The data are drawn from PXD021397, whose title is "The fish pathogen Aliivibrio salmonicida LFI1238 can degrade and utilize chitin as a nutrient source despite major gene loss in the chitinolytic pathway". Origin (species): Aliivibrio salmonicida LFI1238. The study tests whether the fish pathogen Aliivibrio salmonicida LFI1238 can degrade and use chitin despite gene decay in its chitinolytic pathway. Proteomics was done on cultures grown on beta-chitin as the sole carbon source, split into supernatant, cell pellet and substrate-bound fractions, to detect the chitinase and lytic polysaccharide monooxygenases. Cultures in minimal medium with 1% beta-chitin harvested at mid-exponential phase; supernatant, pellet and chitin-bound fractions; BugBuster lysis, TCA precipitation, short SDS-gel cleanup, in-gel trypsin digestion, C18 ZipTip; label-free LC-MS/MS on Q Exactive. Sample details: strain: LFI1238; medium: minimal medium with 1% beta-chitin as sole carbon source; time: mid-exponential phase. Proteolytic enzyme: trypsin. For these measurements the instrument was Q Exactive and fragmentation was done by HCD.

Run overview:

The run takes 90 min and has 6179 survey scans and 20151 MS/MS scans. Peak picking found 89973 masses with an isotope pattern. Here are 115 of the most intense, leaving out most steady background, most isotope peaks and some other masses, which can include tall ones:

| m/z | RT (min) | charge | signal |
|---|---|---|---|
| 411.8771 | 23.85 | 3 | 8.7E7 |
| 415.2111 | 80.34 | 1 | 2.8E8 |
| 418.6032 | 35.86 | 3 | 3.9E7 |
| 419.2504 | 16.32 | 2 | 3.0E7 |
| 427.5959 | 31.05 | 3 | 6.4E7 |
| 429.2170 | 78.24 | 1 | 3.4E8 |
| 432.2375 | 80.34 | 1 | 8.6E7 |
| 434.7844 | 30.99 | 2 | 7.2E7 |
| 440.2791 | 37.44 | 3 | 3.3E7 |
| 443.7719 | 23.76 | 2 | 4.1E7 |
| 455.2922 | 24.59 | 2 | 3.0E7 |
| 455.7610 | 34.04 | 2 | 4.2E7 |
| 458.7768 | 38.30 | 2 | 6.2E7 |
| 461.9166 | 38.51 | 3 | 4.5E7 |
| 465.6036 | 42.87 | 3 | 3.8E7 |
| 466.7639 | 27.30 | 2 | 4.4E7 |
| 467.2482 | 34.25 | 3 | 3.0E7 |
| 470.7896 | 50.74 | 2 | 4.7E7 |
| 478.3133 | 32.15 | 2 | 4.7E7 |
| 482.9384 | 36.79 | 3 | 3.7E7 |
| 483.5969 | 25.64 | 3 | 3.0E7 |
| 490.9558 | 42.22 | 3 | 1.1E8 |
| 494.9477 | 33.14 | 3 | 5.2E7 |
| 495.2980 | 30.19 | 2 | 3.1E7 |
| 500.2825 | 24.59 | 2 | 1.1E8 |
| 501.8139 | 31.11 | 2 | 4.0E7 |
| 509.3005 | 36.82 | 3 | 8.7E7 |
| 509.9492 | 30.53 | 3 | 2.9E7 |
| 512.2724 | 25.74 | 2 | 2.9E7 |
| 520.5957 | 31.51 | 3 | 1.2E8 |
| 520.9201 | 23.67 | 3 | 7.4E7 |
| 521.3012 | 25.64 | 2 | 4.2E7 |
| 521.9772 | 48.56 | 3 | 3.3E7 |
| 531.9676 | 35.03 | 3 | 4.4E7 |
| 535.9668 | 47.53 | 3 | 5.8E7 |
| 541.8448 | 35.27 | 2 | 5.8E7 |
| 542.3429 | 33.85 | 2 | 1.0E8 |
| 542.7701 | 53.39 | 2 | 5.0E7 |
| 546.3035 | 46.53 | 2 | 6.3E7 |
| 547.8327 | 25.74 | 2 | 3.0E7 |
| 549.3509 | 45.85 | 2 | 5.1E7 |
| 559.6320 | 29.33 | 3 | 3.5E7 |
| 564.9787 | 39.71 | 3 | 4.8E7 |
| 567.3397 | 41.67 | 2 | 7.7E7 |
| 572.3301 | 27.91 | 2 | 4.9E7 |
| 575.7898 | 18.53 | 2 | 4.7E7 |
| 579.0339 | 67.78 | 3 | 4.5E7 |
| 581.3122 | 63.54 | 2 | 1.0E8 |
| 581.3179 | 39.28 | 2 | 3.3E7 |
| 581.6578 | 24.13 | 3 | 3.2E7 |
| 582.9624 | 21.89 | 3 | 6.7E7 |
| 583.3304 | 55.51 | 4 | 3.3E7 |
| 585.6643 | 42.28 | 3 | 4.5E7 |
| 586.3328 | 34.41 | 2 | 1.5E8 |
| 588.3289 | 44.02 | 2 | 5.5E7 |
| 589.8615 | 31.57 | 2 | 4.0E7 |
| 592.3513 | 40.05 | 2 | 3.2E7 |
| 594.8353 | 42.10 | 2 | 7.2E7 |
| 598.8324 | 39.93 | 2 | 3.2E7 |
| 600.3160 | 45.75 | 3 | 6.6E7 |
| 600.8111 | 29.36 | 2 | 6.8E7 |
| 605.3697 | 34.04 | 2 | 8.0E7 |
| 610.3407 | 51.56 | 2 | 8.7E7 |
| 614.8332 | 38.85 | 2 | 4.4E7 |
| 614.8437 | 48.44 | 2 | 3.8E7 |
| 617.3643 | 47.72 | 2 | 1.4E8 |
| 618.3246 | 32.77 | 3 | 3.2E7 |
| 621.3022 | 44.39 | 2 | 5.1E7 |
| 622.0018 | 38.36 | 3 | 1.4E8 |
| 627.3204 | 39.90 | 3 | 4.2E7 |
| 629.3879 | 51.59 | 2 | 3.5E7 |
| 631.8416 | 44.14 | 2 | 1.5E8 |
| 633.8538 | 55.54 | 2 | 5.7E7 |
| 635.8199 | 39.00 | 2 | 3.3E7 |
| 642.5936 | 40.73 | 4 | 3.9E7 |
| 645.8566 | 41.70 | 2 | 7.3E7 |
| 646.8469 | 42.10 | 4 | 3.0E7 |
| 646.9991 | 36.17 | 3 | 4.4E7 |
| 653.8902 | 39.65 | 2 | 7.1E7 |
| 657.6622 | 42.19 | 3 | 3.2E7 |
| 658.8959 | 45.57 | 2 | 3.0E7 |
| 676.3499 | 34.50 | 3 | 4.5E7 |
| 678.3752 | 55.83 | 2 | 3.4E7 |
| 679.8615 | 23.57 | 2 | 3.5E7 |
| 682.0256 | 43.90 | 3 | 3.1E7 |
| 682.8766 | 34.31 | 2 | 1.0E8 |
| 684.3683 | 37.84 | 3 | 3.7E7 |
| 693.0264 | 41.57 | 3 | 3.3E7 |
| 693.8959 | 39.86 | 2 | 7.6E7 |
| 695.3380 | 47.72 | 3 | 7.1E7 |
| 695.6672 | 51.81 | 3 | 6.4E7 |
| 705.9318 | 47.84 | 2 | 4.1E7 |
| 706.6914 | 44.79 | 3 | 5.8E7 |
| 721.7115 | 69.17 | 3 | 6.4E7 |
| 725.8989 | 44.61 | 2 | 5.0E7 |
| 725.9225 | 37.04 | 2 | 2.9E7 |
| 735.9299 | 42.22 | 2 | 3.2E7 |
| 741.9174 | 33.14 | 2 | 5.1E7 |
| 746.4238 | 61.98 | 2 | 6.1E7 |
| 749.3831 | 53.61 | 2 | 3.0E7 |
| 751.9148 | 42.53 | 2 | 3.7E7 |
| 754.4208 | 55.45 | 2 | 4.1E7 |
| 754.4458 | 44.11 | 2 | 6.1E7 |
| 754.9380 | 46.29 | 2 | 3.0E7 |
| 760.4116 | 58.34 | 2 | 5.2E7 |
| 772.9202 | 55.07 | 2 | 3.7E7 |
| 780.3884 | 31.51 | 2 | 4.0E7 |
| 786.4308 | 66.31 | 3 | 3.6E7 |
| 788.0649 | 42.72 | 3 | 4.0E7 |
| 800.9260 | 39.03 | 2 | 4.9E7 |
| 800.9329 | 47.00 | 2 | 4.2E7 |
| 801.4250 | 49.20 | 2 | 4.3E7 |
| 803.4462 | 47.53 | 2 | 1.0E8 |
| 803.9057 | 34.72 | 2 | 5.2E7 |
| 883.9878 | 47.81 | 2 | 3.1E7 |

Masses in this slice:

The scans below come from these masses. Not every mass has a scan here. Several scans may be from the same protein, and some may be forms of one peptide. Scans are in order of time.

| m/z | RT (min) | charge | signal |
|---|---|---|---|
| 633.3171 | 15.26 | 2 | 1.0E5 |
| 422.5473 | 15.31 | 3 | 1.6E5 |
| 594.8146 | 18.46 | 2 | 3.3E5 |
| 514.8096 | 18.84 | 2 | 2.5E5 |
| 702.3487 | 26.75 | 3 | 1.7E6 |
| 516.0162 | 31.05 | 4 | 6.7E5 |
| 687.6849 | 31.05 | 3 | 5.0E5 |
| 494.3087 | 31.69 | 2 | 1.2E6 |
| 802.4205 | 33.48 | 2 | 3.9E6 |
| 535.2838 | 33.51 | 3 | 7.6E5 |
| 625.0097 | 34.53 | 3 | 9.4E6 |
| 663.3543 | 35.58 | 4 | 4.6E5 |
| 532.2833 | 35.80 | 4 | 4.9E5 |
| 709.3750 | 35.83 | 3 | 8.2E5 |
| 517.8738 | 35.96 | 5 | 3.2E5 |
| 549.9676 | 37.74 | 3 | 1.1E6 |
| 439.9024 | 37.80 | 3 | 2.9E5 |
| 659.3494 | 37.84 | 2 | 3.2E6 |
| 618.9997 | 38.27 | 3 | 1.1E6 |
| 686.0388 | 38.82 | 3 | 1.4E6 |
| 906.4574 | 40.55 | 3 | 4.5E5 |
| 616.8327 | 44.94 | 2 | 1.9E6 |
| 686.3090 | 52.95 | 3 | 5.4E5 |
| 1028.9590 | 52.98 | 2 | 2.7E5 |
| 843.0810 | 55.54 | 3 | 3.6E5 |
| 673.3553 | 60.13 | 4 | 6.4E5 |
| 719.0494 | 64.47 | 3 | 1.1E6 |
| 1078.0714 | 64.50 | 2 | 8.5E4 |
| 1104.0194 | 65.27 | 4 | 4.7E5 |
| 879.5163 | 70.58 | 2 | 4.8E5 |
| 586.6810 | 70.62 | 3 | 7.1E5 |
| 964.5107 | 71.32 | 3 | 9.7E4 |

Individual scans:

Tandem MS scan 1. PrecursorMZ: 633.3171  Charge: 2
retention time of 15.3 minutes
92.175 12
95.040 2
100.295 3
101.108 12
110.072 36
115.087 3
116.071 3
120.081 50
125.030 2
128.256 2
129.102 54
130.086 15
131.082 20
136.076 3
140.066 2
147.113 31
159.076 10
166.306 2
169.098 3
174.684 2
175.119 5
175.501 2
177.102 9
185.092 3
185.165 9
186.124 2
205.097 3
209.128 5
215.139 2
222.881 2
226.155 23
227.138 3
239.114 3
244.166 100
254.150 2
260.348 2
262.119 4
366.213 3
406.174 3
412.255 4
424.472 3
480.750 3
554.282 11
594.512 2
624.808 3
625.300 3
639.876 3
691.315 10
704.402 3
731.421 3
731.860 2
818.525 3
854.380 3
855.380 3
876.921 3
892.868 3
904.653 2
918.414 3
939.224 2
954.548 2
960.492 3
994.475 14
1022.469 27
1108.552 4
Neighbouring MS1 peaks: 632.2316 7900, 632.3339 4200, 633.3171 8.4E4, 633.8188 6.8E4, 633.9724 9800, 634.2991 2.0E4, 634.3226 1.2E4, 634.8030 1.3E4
Candidates: {"SAFNDRYPAPK": 0.99}
Source protein: N-succinylarginine dihydrolase (astB, B6EQ59)
Ions assigned: 101.108 = imm. K, 120.081 = imm. F, 129.102 = y1-H2O+, 130.086 = y1-NH3+, 131.082 = a2+, 136.076 = imm. Y, 147.113 = y1+, 159.076 = b2+, 169.098 = internal PA, 226.155 = y2-H2O+, 227.138 = y2-NH3+, 244.166 = y2+, 262.119 = internal FN, 366.213 = y6++, 412.255 = y4+, 480.750 = y8++, 554.282 = y9++, 624.808 = precursor-NH3++, 691.315 = b6+, 731.421 = y6+, 854.380 = b7+, 960.492 = y8+, 994.475 = a9+, 1022.469 = b9+

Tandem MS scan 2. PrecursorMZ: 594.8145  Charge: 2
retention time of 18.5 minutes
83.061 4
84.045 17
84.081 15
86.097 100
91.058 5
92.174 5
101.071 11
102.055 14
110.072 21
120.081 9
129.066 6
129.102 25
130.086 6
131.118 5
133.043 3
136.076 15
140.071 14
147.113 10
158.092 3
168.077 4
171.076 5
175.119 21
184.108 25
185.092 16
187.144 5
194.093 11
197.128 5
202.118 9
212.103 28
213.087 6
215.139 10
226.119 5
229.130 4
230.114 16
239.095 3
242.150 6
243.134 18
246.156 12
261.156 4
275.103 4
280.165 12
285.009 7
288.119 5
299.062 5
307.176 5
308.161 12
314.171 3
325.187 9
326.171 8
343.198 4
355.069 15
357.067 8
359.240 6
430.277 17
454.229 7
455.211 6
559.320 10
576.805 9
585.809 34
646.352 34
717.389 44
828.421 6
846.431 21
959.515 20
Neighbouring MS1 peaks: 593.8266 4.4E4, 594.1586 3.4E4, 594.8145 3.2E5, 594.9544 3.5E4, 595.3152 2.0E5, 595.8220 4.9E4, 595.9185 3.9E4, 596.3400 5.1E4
Candidates: {"QTLEASEAIAR": 0.99}
Source protein: N-succinylarginine dihydrolase (astB, B6EQ59)
Ions assigned: 84.045 = imm. E-H2O, 86.097 = imm. L/I, 101.071 = a1+, 102.055 = imm. E, 158.092 = y1-NH3+, 175.119 = y1+, 187.144 = internal TL-CO, 197.128 = internal TL-H2O, 202.118 = a2+, 212.103 = b2-H2O+, 213.087 = b2-NH3+, 215.139 = internal TL, 229.130 = y2-NH3+, 230.114 = b2+, 243.134 = internal LE, 246.156 = y2+, 280.165 = y5++, 288.119 = internal EAS, 314.171 = internal LEA, 325.187 = b3-H2O+, 326.171 = b3-NH3+, 343.198 = b3+, 359.240 = y3+, 430.277 = y4+, 454.229 = b4-H2O+, 455.211 = b4-NH3+, 559.320 = y5+, 585.809 = precursor-H2O++, 646.352 = y6+, 717.389 = y7+, 828.421 = y8-H2O+, 846.431 = y8+, 959.515 = y9+

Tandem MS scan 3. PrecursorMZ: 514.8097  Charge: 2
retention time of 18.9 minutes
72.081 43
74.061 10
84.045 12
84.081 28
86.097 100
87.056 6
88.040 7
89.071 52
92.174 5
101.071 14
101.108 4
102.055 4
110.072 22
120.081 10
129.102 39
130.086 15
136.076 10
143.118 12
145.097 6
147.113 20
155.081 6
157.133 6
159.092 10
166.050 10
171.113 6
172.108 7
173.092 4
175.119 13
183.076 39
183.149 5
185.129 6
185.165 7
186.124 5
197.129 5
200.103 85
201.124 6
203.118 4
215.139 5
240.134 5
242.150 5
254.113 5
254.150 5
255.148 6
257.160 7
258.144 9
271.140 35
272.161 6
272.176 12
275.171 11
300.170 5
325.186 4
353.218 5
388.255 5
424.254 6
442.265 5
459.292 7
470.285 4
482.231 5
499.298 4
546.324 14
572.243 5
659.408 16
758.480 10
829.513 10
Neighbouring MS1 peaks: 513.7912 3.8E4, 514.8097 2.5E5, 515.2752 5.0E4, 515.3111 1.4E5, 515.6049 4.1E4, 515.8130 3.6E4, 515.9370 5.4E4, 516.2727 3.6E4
Candidates: {"AQAVISAIQK": 0.99}
Source protein: Anthranilate synthase component 1 (trpE, B6EJA7)
Ions assigned: 72.081 = imm. V, 84.045 = imm. Q-NH3, 84.081 = imm. K-NH3, 86.097 = imm. L/I, 101.071 = imm. Q, 101.108 = imm. K, 129.102 = y1-H2O+, 130.086 = y1-NH3+, 143.118 = internal AV-CO, 147.113 = y1+, 157.133 = internal AI-CO, 171.113 = internal AV, 172.108 = a2+, 183.076 = b2-NH3+, 185.129 = internal AI, 200.103 = b2+, 201.124 = internal IS, 242.150 = internal IQ, 254.113 = b3-NH3+, 254.150 = internal ISA-H2O, 257.160 = y2-H2O+, 258.144 = y2-NH3+, 271.140 = b3+, 272.161 = internal ISA, 275.171 = y2+, 388.255 = y3+, 442.265 = y4-NH3+, 459.292 = y4+, 470.285 = y9-H2O++, 546.324 = y5+, 659.408 = y6+, 758.480 = y7+, 829.513 = y8+

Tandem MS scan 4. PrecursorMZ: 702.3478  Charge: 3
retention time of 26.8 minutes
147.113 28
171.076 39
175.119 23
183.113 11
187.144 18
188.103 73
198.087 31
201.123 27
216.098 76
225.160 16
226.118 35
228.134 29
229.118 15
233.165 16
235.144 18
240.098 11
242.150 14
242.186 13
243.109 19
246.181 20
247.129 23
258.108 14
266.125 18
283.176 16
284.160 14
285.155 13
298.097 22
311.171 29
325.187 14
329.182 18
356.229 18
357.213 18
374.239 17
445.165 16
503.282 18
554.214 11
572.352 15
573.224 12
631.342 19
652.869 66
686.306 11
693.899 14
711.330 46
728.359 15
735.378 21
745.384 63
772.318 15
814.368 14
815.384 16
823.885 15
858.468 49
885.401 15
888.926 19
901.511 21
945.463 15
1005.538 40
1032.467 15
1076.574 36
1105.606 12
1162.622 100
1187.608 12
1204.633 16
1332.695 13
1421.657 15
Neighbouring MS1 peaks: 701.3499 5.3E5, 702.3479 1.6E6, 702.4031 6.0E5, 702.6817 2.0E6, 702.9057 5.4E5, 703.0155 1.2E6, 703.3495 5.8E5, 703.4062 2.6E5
Candidates: {"NTLFC(+57.02)HQQAFLNQEQVK": 0.99}
Source protein: N-succinylarginine dihydrolase (astB, B6EQ59)
Ions assigned: 147.113 = y1+, 188.103 = a2+, 198.087 = b2-H2O+, 216.098 = b2+, 228.134 = internal LN, 240.098 = internal QE-H2O, 243.109 = internal NQ, 246.181 = y2+, 258.108 = internal QE, 266.125 = internal HQ, 298.097 = internal C(+57.02)H, 311.171 = b3-H2O+, 329.182 = b3+, 356.229 = y3-H2O+, 357.213 = y3-NH3+, 374.239 = y3+, 445.165 = internal FC(+57.02)H, 503.282 = y4+, 554.214 = internal C(+57.02)HQQ, 573.224 = internal FC(+57.02)HQ, 631.342 = y5+, 728.359 = y6-NH3+, 735.378 = y12++, 745.384 = y6+, 858.468 = y7+, 888.926 = y14++, 945.463 = y15++, 1005.538 = y8+, 1076.574 = y9+, 1187.608 = y10-NH3+, 1204.633 = y10+, 1332.695 = y11+

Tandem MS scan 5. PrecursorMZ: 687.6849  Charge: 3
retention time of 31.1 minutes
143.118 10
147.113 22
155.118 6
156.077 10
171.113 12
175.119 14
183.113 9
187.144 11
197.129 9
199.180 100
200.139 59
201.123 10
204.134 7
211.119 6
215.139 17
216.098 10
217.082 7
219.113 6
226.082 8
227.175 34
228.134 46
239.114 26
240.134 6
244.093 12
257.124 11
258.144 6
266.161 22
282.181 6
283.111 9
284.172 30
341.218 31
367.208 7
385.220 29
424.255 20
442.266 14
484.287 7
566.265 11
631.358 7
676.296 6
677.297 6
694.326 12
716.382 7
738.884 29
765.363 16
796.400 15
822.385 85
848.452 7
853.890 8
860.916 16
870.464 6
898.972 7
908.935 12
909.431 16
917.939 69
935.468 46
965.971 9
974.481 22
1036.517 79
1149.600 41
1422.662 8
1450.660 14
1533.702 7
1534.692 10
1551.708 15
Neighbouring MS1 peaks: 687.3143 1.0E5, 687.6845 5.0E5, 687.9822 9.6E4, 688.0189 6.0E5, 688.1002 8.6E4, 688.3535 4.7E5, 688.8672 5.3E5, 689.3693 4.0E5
Candidates: {"ILNEDGLRFENEFVTHK": 0.99}
Source protein: UDP-3-O-acyl-N-acetylglucosamine deacetylase (lpxC, B6ELH0)
Ions assigned: 147.113 = y1+, 199.180 = a2+, 227.175 = b2+, 266.161 = y2-H2O+, 284.172 = y2+, 341.218 = b3+, 367.208 = y3-H2O+, 385.220 = y3+, 484.287 = y4+, 631.358 = y5+, 738.884 = y12++, 796.400 = y13++, 860.916 = y14++, 908.935 = y15-H2O++, 909.431 = y15-NH3++, 917.939 = y15++, 965.971 = y16-NH3++, 974.481 = y16++

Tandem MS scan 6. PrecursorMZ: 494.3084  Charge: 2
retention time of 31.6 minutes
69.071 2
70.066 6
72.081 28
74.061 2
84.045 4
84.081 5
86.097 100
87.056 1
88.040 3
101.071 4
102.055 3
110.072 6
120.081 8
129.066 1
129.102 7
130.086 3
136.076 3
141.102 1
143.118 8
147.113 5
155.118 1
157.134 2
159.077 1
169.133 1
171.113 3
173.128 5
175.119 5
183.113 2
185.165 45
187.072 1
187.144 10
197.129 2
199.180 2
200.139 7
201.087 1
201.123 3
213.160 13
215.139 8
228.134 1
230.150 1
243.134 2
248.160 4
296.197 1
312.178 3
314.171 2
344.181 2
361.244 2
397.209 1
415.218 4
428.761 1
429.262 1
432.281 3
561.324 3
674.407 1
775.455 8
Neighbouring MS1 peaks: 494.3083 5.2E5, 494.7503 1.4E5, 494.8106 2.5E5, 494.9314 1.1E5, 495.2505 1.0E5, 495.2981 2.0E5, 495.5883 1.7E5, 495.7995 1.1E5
Candidates: {"IVTLEALTK": 0.99}
Source protein: Anthranilate synthase component 1 (trpE, B6EJA7)
Ions assigned: 72.081 = imm. V, 74.061 = imm. T, 84.045 = imm. E-H2O, 84.081 = imm. K-NH3, 86.097 = imm. L/I, 102.055 = imm. E, 129.102 = y1-H2O+, 130.086 = y1-NH3+, 147.113 = y1+, 173.128 = internal VT-CO, 183.113 = internal VT-H2O, 185.165 = a2+, 187.144 = internal TL-CO, 197.129 = internal TL-H2O, 201.087 = internal EA, 201.123 = internal VT, 213.160 = b2+, 215.139 = internal TL, 230.150 = y2-H2O+, 243.134 = internal LE, 248.160 = y2+, 296.197 = b3-H2O+, 314.171 = internal LEA, 344.181 = internal TLE, 361.244 = y3+, 415.218 = internal TLEA, 428.761 = y8-H2O++, 432.281 = y4+, 561.324 = y5+, 674.407 = y6+, 775.455 = y7+

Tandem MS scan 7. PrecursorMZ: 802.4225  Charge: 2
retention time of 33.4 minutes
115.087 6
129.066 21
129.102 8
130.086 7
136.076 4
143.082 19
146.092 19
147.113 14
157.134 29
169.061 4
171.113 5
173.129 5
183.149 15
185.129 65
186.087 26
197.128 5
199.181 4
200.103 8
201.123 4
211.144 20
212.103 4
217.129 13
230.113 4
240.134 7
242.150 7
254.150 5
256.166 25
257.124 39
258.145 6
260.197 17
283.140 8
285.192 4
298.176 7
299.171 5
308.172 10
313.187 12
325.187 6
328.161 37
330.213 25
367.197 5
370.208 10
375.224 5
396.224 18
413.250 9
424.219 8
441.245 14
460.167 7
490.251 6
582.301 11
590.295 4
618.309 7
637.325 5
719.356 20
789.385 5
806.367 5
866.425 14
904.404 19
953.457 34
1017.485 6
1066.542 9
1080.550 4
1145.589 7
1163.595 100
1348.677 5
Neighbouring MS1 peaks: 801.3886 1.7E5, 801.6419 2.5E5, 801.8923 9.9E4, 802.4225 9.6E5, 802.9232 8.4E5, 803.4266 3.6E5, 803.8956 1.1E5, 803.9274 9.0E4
Candidates: {"IAAGQPLSFTQDDIK": 0.99}
Source protein: Biotin carboxylase (accC, B6ENA2)
Ions assigned: 115.087 = internal AA-CO, 129.066 = internal AG, 129.102 = y1-H2O+, 130.086 = y1-NH3+, 143.082 = internal AA, 147.113 = y1+, 157.134 = a2+, 173.129 = internal LS-CO, 183.149 = internal PL-CO, 185.129 = b2+, 186.087 = internal GQ, 200.103 = internal AAG, 201.123 = internal LS, 211.144 = internal PL, 212.103 = internal TQ-H2O, 230.113 = internal TQ, 256.166 = b3+, 257.124 = internal AGQ, 260.197 = y2+, 283.140 = internal GQP, 285.192 = a4+, 298.176 = internal PLS, 313.187 = b4+, 328.161 = internal AAGQ, 375.224 = y3+, 396.224 = internal GQPL, 413.250 = a5+, 424.219 = b5-NH3+, 441.245 = b5+, 460.167 = internal TQDD, 490.251 = y4+, 582.301 = y10++, 618.309 = y5+, 637.325 = y11-H2O++, 719.356 = y6+, 866.425 = y7+, 953.457 = y8+, 1066.542 = y9+, 1145.589 = y10-H2O+, 1163.595 = y10+, 1348.677 = y12+

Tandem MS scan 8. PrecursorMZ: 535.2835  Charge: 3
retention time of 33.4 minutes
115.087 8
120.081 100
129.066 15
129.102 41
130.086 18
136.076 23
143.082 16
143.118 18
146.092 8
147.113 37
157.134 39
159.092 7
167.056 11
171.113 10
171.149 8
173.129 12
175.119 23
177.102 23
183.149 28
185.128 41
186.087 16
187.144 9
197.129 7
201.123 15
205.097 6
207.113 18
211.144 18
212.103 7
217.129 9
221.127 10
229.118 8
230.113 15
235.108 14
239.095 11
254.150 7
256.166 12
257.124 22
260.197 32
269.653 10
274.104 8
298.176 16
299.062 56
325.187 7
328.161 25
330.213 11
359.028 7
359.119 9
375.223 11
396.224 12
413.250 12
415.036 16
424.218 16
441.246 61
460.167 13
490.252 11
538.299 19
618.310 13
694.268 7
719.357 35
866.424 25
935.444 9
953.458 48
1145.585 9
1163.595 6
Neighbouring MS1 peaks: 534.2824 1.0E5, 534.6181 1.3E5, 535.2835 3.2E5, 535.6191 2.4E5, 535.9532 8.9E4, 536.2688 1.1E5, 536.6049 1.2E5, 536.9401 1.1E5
The same neutral mass as scan 7, in a different charge state and at about the same time. Shared peaks include scan 7's y2+, y3+, y4+, y5+, y6+, y7+, y8+ and y10+.
Candidates: {"IAAGQPLSFTQDDIK": 0.99}
Source protein: Biotin carboxylase (accC, B6ENA2)
Ions assigned: 115.087 = internal AA-CO, 120.081 = imm. F, 129.066 = internal AG, 129.102 = y1-H2O+, 130.086 = y1-NH3+, 143.082 = internal AA, 147.113 = y1+, 157.134 = a2+, 173.129 = internal LS-CO, 183.149 = internal PL-CO, 185.128 = b2+, 186.087 = internal GQ, 201.123 = internal LS, 207.113 = internal SF-CO, 211.144 = internal PL, 212.103 = internal TQ-H2O, 229.118 = internal DI, 230.113 = internal TQ, 235.108 = internal SF, 256.166 = b3+, 257.124 = internal AGQ, 260.197 = y2+, 298.176 = internal PLS, 328.161 = internal AAGQ, 359.119 = internal QDD, 375.223 = y3+, 396.224 = internal GQPL, 413.250 = a5+, 424.218 = b5-NH3+, 441.246 = b5+, 460.167 = internal TQDD, 490.252 = y4+, 538.299 = b6+, 618.310 = y5+, 719.357 = y6+, 866.424 = y7+, 935.444 = y8-H2O+, 953.458 = y8+, 1145.585 = y10-H2O+, 1163.595 = y10+

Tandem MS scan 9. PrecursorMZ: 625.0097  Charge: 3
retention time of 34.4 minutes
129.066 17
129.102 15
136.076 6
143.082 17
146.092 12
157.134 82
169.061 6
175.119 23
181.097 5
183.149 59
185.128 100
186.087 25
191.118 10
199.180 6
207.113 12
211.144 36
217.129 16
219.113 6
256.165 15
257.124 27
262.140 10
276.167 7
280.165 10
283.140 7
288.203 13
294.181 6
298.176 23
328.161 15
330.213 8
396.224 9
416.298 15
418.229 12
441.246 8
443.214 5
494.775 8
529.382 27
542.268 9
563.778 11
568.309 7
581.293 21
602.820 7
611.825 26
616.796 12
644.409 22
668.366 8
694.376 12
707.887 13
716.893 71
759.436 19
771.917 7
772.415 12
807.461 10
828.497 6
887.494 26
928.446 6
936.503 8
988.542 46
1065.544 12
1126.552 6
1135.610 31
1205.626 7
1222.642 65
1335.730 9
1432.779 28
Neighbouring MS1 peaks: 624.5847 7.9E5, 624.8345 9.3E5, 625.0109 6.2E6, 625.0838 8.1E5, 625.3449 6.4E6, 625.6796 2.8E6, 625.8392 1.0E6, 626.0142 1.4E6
Compared with scan 7, the neutral mass is about 269.18 Da heavier. Recurring here: that scan's b2+, b3+ and b5+. Moved by the same mass: that scan's y1+ to 416.298 (y3+ here), y2+ to 529.382 (y4+ here), y3+ to 644.409 (y5+ here), y4+ to 759.436 (y6+ here), y5+ to 887.494 (y7+ here).
Candidates: {"IAAGQPLSFTQDDIKLR": 0.99}
Source protein: Biotin carboxylase (accC, B6ENA2)
Ions assigned: 129.066 = internal AG, 143.082 = internal AA, 157.134 = a2+, 175.119 = y1+, 183.149 = internal PL-CO, 185.128 = b2+, 186.087 = internal GQ, 211.144 = internal PL, 256.165 = b3+, 257.124 = internal AGQ, 280.165 = internal PLS-H2O, 283.140 = internal GQP, 288.203 = y2+, 298.176 = internal PLS, 328.161 = internal AAGQ, 396.224 = internal GQPL, 416.298 = y3+, 441.246 = b5+, 494.775 = y8++, 529.382 = y4+, 568.309 = y9++, 602.820 = y10-H2O++, 611.825 = y10++, 644.409 = y5+, 668.366 = y11++, 707.887 = y12-H2O++, 716.893 = y12++, 759.436 = y6+, 771.917 = y13-H2O++, 772.415 = y13-NH3++, 887.494 = y7+, 988.542 = y8+, 1135.610 = y9+, 1205.626 = y10-NH3+, 1222.642 = y10+, 1335.730 = y11+, 1432.779 = y12+

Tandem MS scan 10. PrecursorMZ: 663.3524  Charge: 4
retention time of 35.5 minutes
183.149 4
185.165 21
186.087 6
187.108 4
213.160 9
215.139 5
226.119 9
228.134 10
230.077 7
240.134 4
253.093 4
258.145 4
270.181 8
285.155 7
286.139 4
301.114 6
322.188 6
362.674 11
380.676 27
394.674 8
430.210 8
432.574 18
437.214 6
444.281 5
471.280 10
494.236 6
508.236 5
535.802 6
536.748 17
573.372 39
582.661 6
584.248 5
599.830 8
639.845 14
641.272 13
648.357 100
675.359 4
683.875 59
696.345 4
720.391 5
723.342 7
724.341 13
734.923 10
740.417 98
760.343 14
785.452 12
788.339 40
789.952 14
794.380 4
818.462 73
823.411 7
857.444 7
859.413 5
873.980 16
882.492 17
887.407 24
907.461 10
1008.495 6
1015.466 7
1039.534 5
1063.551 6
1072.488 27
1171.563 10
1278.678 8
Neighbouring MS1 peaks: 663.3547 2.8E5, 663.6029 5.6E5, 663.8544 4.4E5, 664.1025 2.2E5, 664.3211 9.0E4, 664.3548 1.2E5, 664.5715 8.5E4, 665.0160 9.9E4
Candidates: {"ALHDM(+15.99)GFVQGVLAPQERPDIATLR": 0.99}
Source protein: N-succinylarginine dihydrolase (astB, B6EQ59)
Ions assigned: 185.165 = internal VL-CO, 186.087 = internal QG, 213.160 = internal VL, 215.139 = internal TL, 226.119 = internal PQ, 228.134 = internal VQ, 253.093 = internal HD, 270.181 = internal GVL, 285.155 = internal VQG, 322.188 = b3+, 394.674 = b7++, 432.574 = y11+++, 437.214 = b4+, 471.280 = y8++, 508.236 = b9++, 535.802 = y9++, 536.748 = b10++, 573.372 = y5+, 584.248 = b5+, 599.830 = y10++, 639.845 = y11-NH3++, 641.272 = b6+, 648.357 = y11++, 675.359 = y12-NH3++, 683.875 = y12++, 723.342 = internal PQERPD, 724.341 = b7-CH4SO+, 740.417 = y13++, 760.343 = a7+, 785.452 = y7+, 788.339 = b7+, 789.952 = y14++, 818.462 = y15++, 823.411 = b8-CH4SO+, 859.413 = a8+, 873.980 = y16-NH3++, 882.492 = y16++, 887.407 = b8+, 1008.495 = b10-CH4SO+, 1015.466 = b9+, 1072.488 = b10+, 1171.563 = b11+, 1278.678 = y11-NH3+

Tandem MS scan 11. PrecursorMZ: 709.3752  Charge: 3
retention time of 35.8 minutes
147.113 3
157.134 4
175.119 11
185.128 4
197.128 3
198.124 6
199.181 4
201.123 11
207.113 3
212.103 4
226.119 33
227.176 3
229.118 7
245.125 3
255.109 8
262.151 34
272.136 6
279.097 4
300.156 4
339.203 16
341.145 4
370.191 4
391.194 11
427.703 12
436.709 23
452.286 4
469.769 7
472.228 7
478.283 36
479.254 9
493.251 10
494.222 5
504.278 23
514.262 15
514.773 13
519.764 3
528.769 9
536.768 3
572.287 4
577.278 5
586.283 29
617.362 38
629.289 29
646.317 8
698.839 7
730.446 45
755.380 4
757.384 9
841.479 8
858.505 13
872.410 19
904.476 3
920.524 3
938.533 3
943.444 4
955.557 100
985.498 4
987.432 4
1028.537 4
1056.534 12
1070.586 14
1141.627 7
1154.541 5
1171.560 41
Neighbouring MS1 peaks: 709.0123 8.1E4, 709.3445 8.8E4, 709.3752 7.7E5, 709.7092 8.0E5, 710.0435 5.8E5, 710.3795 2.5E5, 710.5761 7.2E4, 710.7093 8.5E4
Candidates: {"DRIEDKDLADPQLLLESR": 0.99}
Source protein: N-succinylarginine dihydrolase (astB, B6EQ59)
Ions assigned: 157.134 = internal LA-CO, 175.119 = y1+, 185.128 = internal LA, 198.124 = internal PQ-CO, 199.181 = internal LL-CO, 201.123 = internal DL-CO, 226.119 = internal PQ, 227.176 = internal LL, 229.118 = internal DL, 245.125 = y2-NH3+, 255.109 = b2-NH3+, 262.151 = y2+, 272.136 = b2+, 300.156 = internal DLA, 339.203 = internal PQL, 341.145 = internal DPQ, 370.191 = b6-H2O++, 391.194 = y3+, 427.703 = b7-H2O++, 436.709 = b7++, 452.286 = internal PQLL, 469.769 = y8-NH3++, 478.283 = y8++, 493.251 = b8++, 504.278 = y4+, 514.262 = b4+, 519.764 = b9-H2O++, 528.769 = b9++, 577.278 = b10-H2O++, 586.283 = b10++, 617.362 = y5+, 629.289 = b5+, 698.839 = b12++, 730.446 = y6+, 755.380 = b13++, 757.384 = b6+, 841.479 = y7-NH3+, 858.505 = y7+, 872.410 = b7+, 938.533 = y8-NH3+, 955.557 = y8+, 985.498 = b8+, 1028.537 = a9+, 1056.534 = b9+, 1070.586 = y9+, 1141.627 = y10+, 1154.541 = b10-NH3+, 1171.560 = b10+

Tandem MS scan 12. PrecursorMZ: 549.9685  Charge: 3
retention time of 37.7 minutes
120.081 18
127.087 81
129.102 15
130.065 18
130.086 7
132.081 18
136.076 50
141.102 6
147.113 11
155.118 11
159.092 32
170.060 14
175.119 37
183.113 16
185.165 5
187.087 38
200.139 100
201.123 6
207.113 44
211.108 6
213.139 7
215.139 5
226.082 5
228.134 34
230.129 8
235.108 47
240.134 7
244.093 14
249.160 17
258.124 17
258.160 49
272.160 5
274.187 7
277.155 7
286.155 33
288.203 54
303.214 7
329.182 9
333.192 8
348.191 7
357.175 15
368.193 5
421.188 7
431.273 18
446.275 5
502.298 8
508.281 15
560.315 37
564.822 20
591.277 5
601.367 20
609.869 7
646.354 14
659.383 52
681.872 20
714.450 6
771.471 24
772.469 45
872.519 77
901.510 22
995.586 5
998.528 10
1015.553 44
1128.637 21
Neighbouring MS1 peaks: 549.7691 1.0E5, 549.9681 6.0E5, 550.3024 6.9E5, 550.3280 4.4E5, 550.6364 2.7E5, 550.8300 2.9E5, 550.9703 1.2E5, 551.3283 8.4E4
Candidates: {"VWAYLNELVEQKR": 0.98}
Source protein: N-succinylarginine dihydrolase (astB, B6EQ59)
Ions assigned: 136.076 = imm. Y, 159.092 = imm. W, 175.119 = y1+, 258.160 = a2+, 286.155 = b2+, 303.214 = y2+, 348.191 = internal AYL, 357.175 = internal LNE, 421.188 = internal WAY, 431.273 = y3+, 508.281 = y8++, 560.315 = y4+, 564.822 = y9++, 646.354 = y10++, 659.383 = y5+, 681.872 = y11++, 772.469 = y6+, 901.510 = y7+, 998.528 = y8-NH3+, 1015.553 = y8+, 1128.637 = y9+
Probably mixed in: NITGIVVDLR (2+), giving 228.134 = b2+, 288.203 = y2+, 329.182 = b3+, 502.298 = y4+, 601.367 = y5+, 714.450 = y6+, 771.471 = y7+, 872.519 = y8+

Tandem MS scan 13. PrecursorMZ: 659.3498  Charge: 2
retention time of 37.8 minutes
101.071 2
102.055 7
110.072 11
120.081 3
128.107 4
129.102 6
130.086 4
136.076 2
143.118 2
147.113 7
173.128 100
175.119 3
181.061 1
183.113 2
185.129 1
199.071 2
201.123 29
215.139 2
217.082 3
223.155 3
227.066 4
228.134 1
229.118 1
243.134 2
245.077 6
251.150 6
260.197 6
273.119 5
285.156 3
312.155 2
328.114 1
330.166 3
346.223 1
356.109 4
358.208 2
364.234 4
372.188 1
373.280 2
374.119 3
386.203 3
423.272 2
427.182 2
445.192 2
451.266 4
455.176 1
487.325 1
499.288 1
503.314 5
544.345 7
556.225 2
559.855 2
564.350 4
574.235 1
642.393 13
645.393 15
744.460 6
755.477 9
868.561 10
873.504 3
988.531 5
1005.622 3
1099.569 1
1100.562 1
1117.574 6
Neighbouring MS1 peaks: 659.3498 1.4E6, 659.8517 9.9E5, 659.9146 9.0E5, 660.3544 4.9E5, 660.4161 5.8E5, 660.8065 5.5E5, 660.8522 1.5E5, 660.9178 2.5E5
Candidates: {"SIEDEVTGNILK": 0.99}
Source protein: N-succinylarginine dihydrolase (astB, B6EQ59)
Ions assigned: 102.055 = imm. E, 129.102 = y1-H2O+, 130.086 = y1-NH3+, 147.113 = y1+, 173.128 = a2+, 183.113 = b2-H2O+, 201.123 = b2+, 215.139 = internal IE-CO, 217.082 = internal ED-CO, 227.066 = internal ED-H2O, 228.134 = internal NI, 229.118 = internal EV, 243.134 = internal IE, 245.077 = internal ED, 260.197 = y2+, 273.119 = internal TGN, 285.156 = internal GNI, 312.155 = b3-H2O+, 330.166 = b3+, 356.109 = internal EDE-H2O, 372.188 = internal VTGN, 373.280 = y3+, 374.119 = internal EDE, 386.203 = internal TGNI, 427.182 = b4-H2O+, 445.192 = b4+, 487.325 = y4+, 544.345 = y5+, 556.225 = b5-H2O+, 574.235 = b5+, 645.393 = y6+, 744.460 = y7+, 873.504 = y8+, 988.531 = y9+, 1099.569 = y10-H2O+, 1100.562 = y10-H2O+ isotope, 1117.574 = y10+
Probably mixed in: TVLHLIPSGILR (2+), giving 175.119 = y1+, 451.266 = b4+, 564.350 = b5+, 642.393 = y6+, 755.477 = y7+, 868.561 = y8+, 1005.622 = y9+

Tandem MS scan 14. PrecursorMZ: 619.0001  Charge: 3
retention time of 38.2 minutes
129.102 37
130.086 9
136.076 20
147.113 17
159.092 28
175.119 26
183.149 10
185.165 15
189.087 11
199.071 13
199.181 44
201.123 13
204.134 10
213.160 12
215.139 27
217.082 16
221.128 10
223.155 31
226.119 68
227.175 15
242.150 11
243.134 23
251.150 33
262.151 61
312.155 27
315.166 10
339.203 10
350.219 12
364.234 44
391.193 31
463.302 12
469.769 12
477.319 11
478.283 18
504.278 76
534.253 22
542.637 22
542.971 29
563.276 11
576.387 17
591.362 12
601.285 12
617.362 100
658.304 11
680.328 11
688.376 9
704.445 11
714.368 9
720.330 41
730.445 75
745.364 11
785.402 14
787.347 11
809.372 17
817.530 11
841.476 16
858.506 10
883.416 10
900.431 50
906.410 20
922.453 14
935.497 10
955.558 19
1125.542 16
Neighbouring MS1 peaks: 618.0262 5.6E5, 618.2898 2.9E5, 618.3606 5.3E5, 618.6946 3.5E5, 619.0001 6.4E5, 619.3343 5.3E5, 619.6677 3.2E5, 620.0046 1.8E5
Compared with scan 11, this peptide measures about 271.13 Da lighter. The peaks in common include that scan's y2+, y3+, y4+, y5+, y6+, y7+, y8+ and y8++. Shifted by that mass: that scan's b4+ to 243.134 (b2+ here), b7+ to 601.285 (b5+ here), b8+ to 714.368 (b6+ here), b9+ to 785.402 (b7+ here), b10+ to 900.431 (b8+ here).
Candidates: {"IEDKDLADPQLLLESR": 0.99}
Source protein: N-succinylarginine dihydrolase (astB, B6EQ59)
Ions assigned: 175.119 = y1+, 189.087 = internal ES-CO, 199.071 = internal ES-H2O, 215.139 = a2+, 217.082 = internal ES, 226.119 = internal PQ, 242.150 = internal QL, 243.134 = b2+, 262.151 = y2+, 339.203 = internal PQL, 391.193 = y3+, 469.769 = y8-NH3++, 478.283 = y8++, 504.278 = y4+, 563.276 = b10++, 601.285 = b5+, 617.362 = y5+, 714.368 = b6+, 730.445 = y6+, 785.402 = b7+, 841.476 = y7-NH3+, 858.506 = y7+, 900.431 = b8+, 955.558 = y8+, 1125.542 = b10+
Probably mixed in: IIHIVIQLIEKEM(+15.99)EK (3+), giving 147.113 = y1+, 227.175 = b2+, 364.234 = b3+, 477.319 = b4+, 576.387 = b5+, 680.328 = y5+, 809.372 = y6+, 817.530 = b7+, 922.453 = y7+

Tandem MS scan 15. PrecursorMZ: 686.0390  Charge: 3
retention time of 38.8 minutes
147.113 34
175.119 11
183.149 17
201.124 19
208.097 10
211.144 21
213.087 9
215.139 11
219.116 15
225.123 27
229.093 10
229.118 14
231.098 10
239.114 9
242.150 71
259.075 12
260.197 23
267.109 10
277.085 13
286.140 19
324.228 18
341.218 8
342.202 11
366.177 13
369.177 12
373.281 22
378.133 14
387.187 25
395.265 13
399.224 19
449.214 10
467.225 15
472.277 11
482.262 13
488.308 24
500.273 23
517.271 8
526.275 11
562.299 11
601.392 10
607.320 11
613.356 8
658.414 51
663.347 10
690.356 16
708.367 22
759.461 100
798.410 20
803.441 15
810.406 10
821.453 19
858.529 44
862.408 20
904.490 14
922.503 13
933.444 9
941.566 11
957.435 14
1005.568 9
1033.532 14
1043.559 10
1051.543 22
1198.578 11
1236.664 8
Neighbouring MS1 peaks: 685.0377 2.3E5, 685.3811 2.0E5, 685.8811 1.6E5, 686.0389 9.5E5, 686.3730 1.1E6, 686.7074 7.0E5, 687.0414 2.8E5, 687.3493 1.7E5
Candidates: {"IQVEHTITEM(+15.99)VTGIDLIK": 0.99}
Source protein: Biotin carboxylase (accC, B6ENA2)
Ions assigned: 147.113 = y1+, 201.124 = internal VT, 213.087 = internal TE-H2O, 215.139 = internal TI, 225.123 = b2-NH3+, 229.118 = internal VE, 231.098 = internal TE, 239.114 = internal HT, 242.150 = b2+, 259.075 = internal EM(+15.99)-H2O, 260.197 = y2+, 267.109 = internal EH, 277.085 = internal EM(+15.99), 286.140 = internal GID, 341.218 = b3+, 342.202 = internal IDL, 366.177 = internal VEH, 373.281 = y3+, 378.133 = internal TEM(+15.99), 387.187 = internal TGID, 399.224 = internal GIDL, 467.225 = internal VEHT, 488.308 = y4+, 517.271 = b9-H2O++, 526.275 = b9++, 601.392 = y5+, 607.320 = b5+, 658.414 = y6+, 690.356 = b6-H2O+, 708.367 = b6+, 759.461 = y7+, 803.441 = b7-H2O+, 821.453 = b7+, 858.529 = y8+, 904.490 = b8-H2O+, 922.503 = b8+, 941.566 = y9-CH4SO+, 1005.568 = y9+, 1033.532 = b9-H2O+, 1051.543 = b9+, 1198.578 = b10+

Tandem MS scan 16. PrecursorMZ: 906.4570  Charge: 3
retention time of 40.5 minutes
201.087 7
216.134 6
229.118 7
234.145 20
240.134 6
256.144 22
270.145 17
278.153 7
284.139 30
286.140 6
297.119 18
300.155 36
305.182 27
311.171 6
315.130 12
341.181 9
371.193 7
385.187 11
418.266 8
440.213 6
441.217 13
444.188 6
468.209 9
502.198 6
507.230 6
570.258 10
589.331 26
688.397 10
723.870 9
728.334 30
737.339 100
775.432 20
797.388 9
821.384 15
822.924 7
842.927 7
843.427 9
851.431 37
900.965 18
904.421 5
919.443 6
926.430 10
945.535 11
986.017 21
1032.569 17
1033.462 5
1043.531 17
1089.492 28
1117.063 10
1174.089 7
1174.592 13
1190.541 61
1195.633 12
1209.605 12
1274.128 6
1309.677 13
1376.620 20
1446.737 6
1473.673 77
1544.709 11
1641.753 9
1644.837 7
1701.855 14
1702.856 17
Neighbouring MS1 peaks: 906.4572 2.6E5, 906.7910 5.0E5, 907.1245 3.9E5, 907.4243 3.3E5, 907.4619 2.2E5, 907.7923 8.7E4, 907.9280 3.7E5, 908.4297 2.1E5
Candidates: {"AVEANFDGLVGPTHNYSGLSVGNIASK": 0.99}
Source protein: N-succinylarginine dihydrolase (astB, B6EQ59)
Ions assigned: 216.134 = y2-H2O+, 234.145 = y2+, 286.140 = internal DGL, 297.119 = internal EAN-H2O, 300.155 = b3+, 305.182 = y3+, 315.130 = internal EAN, 371.193 = b4+, 418.266 = y4+, 468.209 = b5-NH3+, 589.331 = y6+, 688.397 = y7+, 723.870 = y14++, 775.432 = y8+, 822.924 = y16++, 851.431 = y17++, 900.965 = y18++, 945.535 = y10+, 986.017 = y20++, 1032.569 = y11+, 1043.531 = y21++, 1117.063 = y22++, 1174.089 = y23++, 1174.592 = y23++ isotope, 1195.633 = y12+, 1209.605 = y24++, 1274.128 = y25++, 1309.677 = y13+, 1446.737 = y14+, 1644.837 = y16+, 1701.855 = y17+, 1702.856 = y17+ isotope

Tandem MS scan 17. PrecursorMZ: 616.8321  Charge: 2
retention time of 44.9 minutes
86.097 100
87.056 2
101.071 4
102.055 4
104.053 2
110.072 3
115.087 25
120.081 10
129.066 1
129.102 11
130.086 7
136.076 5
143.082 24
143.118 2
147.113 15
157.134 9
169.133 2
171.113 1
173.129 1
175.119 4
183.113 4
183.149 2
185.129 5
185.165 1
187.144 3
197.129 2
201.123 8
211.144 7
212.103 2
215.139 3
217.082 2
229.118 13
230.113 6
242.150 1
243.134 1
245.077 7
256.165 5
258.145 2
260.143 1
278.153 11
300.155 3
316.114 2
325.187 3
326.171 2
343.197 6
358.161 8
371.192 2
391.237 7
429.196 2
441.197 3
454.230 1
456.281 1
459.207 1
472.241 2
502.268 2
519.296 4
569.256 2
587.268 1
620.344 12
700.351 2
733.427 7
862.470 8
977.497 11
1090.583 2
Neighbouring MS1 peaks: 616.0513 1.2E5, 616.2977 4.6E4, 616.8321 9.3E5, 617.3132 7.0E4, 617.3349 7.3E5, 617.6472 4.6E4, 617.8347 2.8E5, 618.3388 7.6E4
Candidates: {"AALDELTQIMK": 0.99}
Source protein: N-succinylarginine dihydrolase (astB, B6EQ59)
Ions assigned: 86.097 = imm. L/I, 101.071 = imm. Q, 102.055 = imm. E, 104.053 = imm. M, 115.087 = a2+, 129.102 = y1-H2O+, 130.086 = y1-NH3+, 143.082 = b2+, 147.113 = y1+, 157.134 = internal AL-CO, 185.129 = internal AL, 187.144 = internal LT-CO, 197.129 = internal LT-H2O, 201.123 = internal LD-CO, 212.103 = internal TQ-H2O, 215.139 = internal LT, 217.082 = internal DE-CO, 229.118 = internal LD, 230.113 = internal TQ, 242.150 = internal QI, 243.134 = internal EL, 245.077 = internal DE, 256.165 = b3+, 260.143 = y2-H2O+, 278.153 = y2+, 300.155 = internal ALD, 343.197 = a4+, 358.161 = internal LDE, 371.192 = b4+, 391.237 = y3+, 429.196 = internal ALDE, 456.281 = internal LTQI, 459.207 = internal DELT, 472.241 = internal ELTQ, 502.268 = y4-NH3+, 519.296 = y4+, 620.344 = y5+, 733.427 = y6+, 862.470 = y7+, 977.497 = y8+, 1090.583 = y9+

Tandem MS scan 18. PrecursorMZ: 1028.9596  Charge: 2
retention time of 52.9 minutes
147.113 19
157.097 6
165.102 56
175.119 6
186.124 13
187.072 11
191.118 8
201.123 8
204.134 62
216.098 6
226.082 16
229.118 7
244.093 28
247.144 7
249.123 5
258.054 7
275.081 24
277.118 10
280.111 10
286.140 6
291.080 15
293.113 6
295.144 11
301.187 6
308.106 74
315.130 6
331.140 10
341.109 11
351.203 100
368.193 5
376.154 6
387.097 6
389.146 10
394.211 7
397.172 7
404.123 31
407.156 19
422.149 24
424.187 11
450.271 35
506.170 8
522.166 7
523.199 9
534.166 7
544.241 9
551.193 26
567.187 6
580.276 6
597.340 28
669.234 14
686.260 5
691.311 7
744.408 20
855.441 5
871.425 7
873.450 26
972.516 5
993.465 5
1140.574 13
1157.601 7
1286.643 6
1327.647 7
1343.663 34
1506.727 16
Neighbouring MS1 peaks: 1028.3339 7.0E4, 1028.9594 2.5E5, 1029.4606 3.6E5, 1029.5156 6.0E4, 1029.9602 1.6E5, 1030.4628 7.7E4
Candidates: {"FC(+57.02)NEYGEQGVEFFVFGK": 0.99}
Source protein: N-succinylarginine dihydrolase (astB, B6EQ59)
Ions assigned: 147.113 = y1+, 157.097 = internal GV, 186.124 = y2-H2O+, 187.072 = internal GE, 201.123 = internal VE-CO, 204.134 = y2+, 216.098 = internal NE-CO, 226.082 = internal NE-H2O, 229.118 = internal VE, 244.093 = internal NE, 247.144 = internal FV, 249.123 = internal EF-CO, 275.081 = internal C(+57.02)N, 277.118 = internal EF, 280.111 = a2+, 286.140 = internal GVE, 293.113 = internal EY, 295.144 = internal FF, 308.106 = b2+, 315.130 = internal GEQ, 351.203 = y3+, 389.146 = internal NEY-H2O, 394.211 = internal FFV, 404.123 = internal C(+57.02)NE, 407.156 = internal NEY, 422.149 = b3+, 424.187 = internal EFF, 450.271 = y4+, 523.199 = a4+, 534.166 = b4-NH3+, 551.193 = b4+, 567.187 = internal C(+57.02)NEY, 597.340 = y5+, 744.408 = y6+, 855.441 = y7-H2O+, 873.450 = y7+, 972.516 = y8+, 1140.574 = y10-NH3+, 1157.601 = y10+, 1286.643 = y11+, 1343.663 = y12+, 1506.727 = y13+

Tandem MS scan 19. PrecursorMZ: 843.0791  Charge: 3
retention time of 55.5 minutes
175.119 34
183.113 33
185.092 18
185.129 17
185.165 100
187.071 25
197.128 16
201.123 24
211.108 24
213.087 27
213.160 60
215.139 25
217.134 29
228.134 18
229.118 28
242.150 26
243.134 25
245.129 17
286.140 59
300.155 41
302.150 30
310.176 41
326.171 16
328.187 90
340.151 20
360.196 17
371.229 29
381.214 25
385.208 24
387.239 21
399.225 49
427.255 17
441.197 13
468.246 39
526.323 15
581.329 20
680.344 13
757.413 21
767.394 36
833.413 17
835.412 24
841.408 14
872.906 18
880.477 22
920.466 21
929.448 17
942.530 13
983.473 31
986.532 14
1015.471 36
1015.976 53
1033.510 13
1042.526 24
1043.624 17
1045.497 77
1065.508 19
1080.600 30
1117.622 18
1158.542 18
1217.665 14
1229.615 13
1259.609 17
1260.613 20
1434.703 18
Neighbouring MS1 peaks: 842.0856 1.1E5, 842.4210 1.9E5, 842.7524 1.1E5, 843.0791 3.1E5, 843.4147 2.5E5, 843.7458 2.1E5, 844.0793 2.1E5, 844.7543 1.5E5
Candidates: {"VLDAVGDLYM(+15.99)C(+57.02)GHSILGELSAYK": 0.99}
Source protein: UDP-3-O-acyl-N-acetylglucosamine deacetylase (lpxC, B6ELH0)
Ions assigned: 185.165 = a2+, 213.160 = b2+, 228.134 = internal AVG, 286.140 = internal DAV, 300.155 = internal LDA, 310.176 = y2+, 328.187 = b3+, 371.229 = a4+, 381.214 = y3+, 385.208 = internal VGDL, 399.225 = b4+, 468.246 = y4+, 581.329 = y5+, 767.394 = y7+, 872.906 = y15++, 880.477 = y8+, 929.448 = y16++, 983.473 = y18-CH4SO++, 1015.471 = y18++, 1015.976 = y18++ isotope, 1080.600 = y10+, 1434.703 = y13+

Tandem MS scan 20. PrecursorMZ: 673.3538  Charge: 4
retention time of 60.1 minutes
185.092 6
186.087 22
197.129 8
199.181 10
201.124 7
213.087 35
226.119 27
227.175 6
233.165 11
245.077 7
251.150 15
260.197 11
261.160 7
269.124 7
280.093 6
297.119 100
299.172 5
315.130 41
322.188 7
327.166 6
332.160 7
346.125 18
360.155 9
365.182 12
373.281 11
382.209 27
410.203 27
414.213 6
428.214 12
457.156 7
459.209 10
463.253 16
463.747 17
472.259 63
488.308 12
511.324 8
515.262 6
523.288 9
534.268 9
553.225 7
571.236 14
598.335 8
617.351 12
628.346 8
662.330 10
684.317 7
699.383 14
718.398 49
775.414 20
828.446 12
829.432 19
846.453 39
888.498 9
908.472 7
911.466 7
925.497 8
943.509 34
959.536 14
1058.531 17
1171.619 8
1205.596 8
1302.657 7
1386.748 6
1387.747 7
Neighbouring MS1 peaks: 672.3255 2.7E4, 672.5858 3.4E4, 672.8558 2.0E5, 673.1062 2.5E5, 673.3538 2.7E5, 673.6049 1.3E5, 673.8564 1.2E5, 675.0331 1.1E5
Candidates: unknown

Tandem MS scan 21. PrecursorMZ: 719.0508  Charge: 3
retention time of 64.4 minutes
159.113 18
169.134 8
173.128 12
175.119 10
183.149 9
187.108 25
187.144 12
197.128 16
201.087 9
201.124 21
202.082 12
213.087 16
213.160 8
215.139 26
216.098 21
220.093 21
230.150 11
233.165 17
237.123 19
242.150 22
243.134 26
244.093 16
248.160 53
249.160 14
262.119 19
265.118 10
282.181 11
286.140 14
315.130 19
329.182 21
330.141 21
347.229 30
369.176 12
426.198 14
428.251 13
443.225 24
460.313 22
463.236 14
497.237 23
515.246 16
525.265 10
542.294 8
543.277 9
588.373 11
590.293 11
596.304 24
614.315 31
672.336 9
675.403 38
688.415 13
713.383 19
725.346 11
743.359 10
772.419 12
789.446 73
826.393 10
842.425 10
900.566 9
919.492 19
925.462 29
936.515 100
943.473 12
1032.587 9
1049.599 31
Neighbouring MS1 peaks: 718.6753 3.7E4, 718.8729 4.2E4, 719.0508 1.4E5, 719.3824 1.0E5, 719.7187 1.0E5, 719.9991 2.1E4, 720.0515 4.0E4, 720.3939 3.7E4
Candidates: {"VSLQDAVETYLFNSQLVTK": 0.99}
Source protein: N-succinylarginine dihydrolase (astB, B6EQ59)
Ions assigned: 159.113 = a2+, 173.128 = internal SL-CO, 187.108 = b2+, 201.124 = internal SL, 202.082 = internal NS, 213.160 = internal LV, 216.098 = internal SQ, 230.150 = y2-H2O+, 237.123 = internal TY-CO, 242.150 = internal LQ, 244.093 = internal QD, 248.160 = y2+, 262.119 = internal FN, 265.118 = internal TY, 282.181 = b3-H2O+, 286.140 = internal DAV, 315.130 = internal QDA, 329.182 = internal SLQ, 330.141 = internal NSQ, 347.229 = y3+, 428.251 = b4+, 443.225 = internal NSQL, 460.313 = y4+, 525.265 = b5-H2O+, 543.277 = b5+, 588.373 = y5+, 596.304 = b6-H2O+, 614.315 = b6+, 675.403 = y6+, 713.383 = b7+, 772.419 = y7-NH3+, 789.446 = y7+, 842.425 = b8+, 919.492 = y8-NH3+, 925.462 = b9-H2O+, 936.515 = y8+, 943.473 = b9+, 1049.599 = y9+

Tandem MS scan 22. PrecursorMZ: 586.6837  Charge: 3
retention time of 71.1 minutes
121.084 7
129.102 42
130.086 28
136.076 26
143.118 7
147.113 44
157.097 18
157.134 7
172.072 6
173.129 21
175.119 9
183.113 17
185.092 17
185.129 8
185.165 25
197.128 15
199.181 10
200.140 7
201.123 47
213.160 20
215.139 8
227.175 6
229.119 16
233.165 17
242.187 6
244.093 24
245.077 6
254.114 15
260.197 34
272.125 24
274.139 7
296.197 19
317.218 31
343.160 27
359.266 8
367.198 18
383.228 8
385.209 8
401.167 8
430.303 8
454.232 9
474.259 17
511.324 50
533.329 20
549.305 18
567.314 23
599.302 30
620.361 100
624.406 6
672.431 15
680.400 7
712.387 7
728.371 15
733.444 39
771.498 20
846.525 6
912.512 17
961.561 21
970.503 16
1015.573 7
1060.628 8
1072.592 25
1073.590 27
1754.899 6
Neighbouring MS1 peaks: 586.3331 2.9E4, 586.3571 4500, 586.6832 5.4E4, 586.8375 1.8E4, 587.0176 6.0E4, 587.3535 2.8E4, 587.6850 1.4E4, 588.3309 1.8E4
Candidates: {"LSLPSSLVDLISSSVLK": 0.99}
Source protein: Anthranilate synthase component 1 (trpE, B6EJA7)
Ions assigned: 129.102 = y1-H2O+, 130.086 = y1-NH3+, 147.113 = y1+, 173.129 = a2+, 183.113 = b2-H2O+, 201.123 = b2+, 215.139 = y4-NH3++, 242.187 = y2-H2O+, 254.114 = internal PSS-H2O, 260.197 = y2+, 272.125 = internal PSS, 274.139 = internal SSV, 296.197 = b3-H2O+, 359.266 = y3+, 385.209 = internal SLPS, 533.329 = y5+, 567.314 = b6-H2O+, 599.302 = internal PSSLVD, 620.361 = y6+, 680.400 = b7-H2O+, 733.444 = y7+, 846.525 = y8+, 912.512 = b9+, 961.561 = y9+, 1060.628 = y10+

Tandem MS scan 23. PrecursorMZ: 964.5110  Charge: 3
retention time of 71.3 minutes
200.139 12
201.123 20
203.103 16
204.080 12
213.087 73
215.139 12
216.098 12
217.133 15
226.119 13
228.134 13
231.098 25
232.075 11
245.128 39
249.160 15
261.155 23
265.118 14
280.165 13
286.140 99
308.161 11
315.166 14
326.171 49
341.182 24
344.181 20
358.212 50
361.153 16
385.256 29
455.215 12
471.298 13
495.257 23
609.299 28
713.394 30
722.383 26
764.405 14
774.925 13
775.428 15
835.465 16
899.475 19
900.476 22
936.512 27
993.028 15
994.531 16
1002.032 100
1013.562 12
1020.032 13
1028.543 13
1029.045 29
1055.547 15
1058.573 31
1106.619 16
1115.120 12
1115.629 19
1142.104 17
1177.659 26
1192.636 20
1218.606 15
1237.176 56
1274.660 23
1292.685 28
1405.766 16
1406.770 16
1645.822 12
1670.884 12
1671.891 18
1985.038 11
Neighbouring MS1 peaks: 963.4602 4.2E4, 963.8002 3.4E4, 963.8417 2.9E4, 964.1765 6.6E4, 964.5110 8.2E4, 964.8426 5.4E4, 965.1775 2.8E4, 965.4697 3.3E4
Candidates: {"ETLYTNISNLAHQIDAGLTLLNSFNK at M+1": 0.90}
Source protein: Methyl-accepting chemotaxis protein (VSAL_I1294, B6EK29)
Ions assigned: 203.103 = a2+, 213.087 = b2-H2O+, 231.098 = b2+, 261.155 = y2+, 315.166 = internal NIS, 326.171 = b3-H2O+, 344.181 = b3+, 495.257 = y4+, 609.299 = y5+, 722.383 = y6+, 835.465 = y7+, 936.512 = y8+, 1020.032 = y19-NH3++, 1028.543 = y19++, 1029.045 = y19++ isotope, 1106.619 = y10+, 1142.104 = y21++, 1177.659 = y11+, 1192.636 = y22++, 1292.685 = y12+, 1405.766 = y13+, 1406.770 = y13+ isotope, 1670.884 = y15+, 1671.891 = y15+ isotope

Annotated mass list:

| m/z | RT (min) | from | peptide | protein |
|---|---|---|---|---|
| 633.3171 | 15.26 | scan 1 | SAFNDRYPAPK | astB |
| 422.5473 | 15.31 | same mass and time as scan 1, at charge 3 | SAFNDRYPAPK | astB |
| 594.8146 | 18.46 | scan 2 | QTLEASEAIAR | astB |
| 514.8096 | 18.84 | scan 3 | AQAVISAIQK | trpE |
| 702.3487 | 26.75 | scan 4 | NTLFC(+57.02)HQQAFLNQEQVK | astB |
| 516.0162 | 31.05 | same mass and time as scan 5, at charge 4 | ILNEDGLRFENEFVTHK | lpxC |
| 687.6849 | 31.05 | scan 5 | ILNEDGLRFENEFVTHK | lpxC |
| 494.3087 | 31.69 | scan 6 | IVTLEALTK | trpE |
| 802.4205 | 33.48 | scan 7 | IAAGQPLSFTQDDIK | accC |
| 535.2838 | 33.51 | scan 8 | IAAGQPLSFTQDDIK | accC |
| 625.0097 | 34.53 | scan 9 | IAAGQPLSFTQDDIKLR | accC |
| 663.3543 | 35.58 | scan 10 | ALHDM(+15.99)GFVQGVLAPQERPDIATLR | astB |
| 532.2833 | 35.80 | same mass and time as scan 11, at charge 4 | DRIEDKDLADPQLLLESR | astB |
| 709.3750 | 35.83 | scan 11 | DRIEDKDLADPQLLLESR | astB |
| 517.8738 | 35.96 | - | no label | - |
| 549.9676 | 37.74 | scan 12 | VWAYLNELVEQKR | astB |
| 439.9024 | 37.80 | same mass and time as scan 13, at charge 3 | SIEDEVTGNILK | astB |
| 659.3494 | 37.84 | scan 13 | SIEDEVTGNILK | astB |
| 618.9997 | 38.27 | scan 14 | IEDKDLADPQLLLESR | astB |
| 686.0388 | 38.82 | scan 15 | IQVEHTITEM(+15.99)VTGIDLIK | accC |
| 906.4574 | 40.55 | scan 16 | AVEANFDGLVGPTHNYSGLSVGNIASK | astB |
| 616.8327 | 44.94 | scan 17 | AALDELTQIMK | astB |
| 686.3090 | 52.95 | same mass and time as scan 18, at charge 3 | FC(+57.02)NEYGEQGVEFFVFGK | astB |
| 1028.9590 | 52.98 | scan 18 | FC(+57.02)NEYGEQGVEFFVFGK | astB |
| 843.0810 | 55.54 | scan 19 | VLDAVGDLYM(+15.99)C(+57.02)GHSILGELSAYK | lpxC |
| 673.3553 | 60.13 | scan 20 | no label | - |
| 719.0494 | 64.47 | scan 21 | VSLQDAVETYLFNSQLVTK | astB |
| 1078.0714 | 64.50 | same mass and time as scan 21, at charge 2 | VSLQDAVETYLFNSQLVTK | astB |
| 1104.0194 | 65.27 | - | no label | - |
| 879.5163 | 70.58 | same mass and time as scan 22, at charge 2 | LSLPSSLVDLISSSVLK | trpE |
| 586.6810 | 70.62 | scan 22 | LSLPSSLVDLISSSVLK | trpE |
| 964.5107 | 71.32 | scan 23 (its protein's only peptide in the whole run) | ETLYTNISNLAHQIDAGLTLLNSFNK at M+1 | Methyl-accepting chemotaxis protein (B6EK29) (rests on one peptide) |

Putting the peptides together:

- Scans 1, 2, 4, 10, 11, 12, 13, 14, 16, 17, 18 and 21: 12 peptides of N-succinylarginine dihydrolase (astB, B6EQ59). These scans cover residues 3-29, 51-74, 139-150, 182-209, 215-225, 260-276, 297-315, 334-346 and 407-435 of its 444 residues.
- Scans 3, 6 and 22: 3 peptides of Anthranilate synthase component 1 (trpE, B6EJA7). These scans cover residues 88-96, 107-123 and 524-533 of its 545 residues.
- Scans 5 and 19: 2 peptides of UDP-3-O-acyl-N-acetylglucosamine deacetylase (lpxC, B6ELH0). These scans cover residues 223-262 of its 305 residues.
- Scans 7, 8, 9 and 15: 3 peptides of Biotin carboxylase (accC, B6ENA2). These scans cover residues 293-310 and 315-331 of its 447 residues.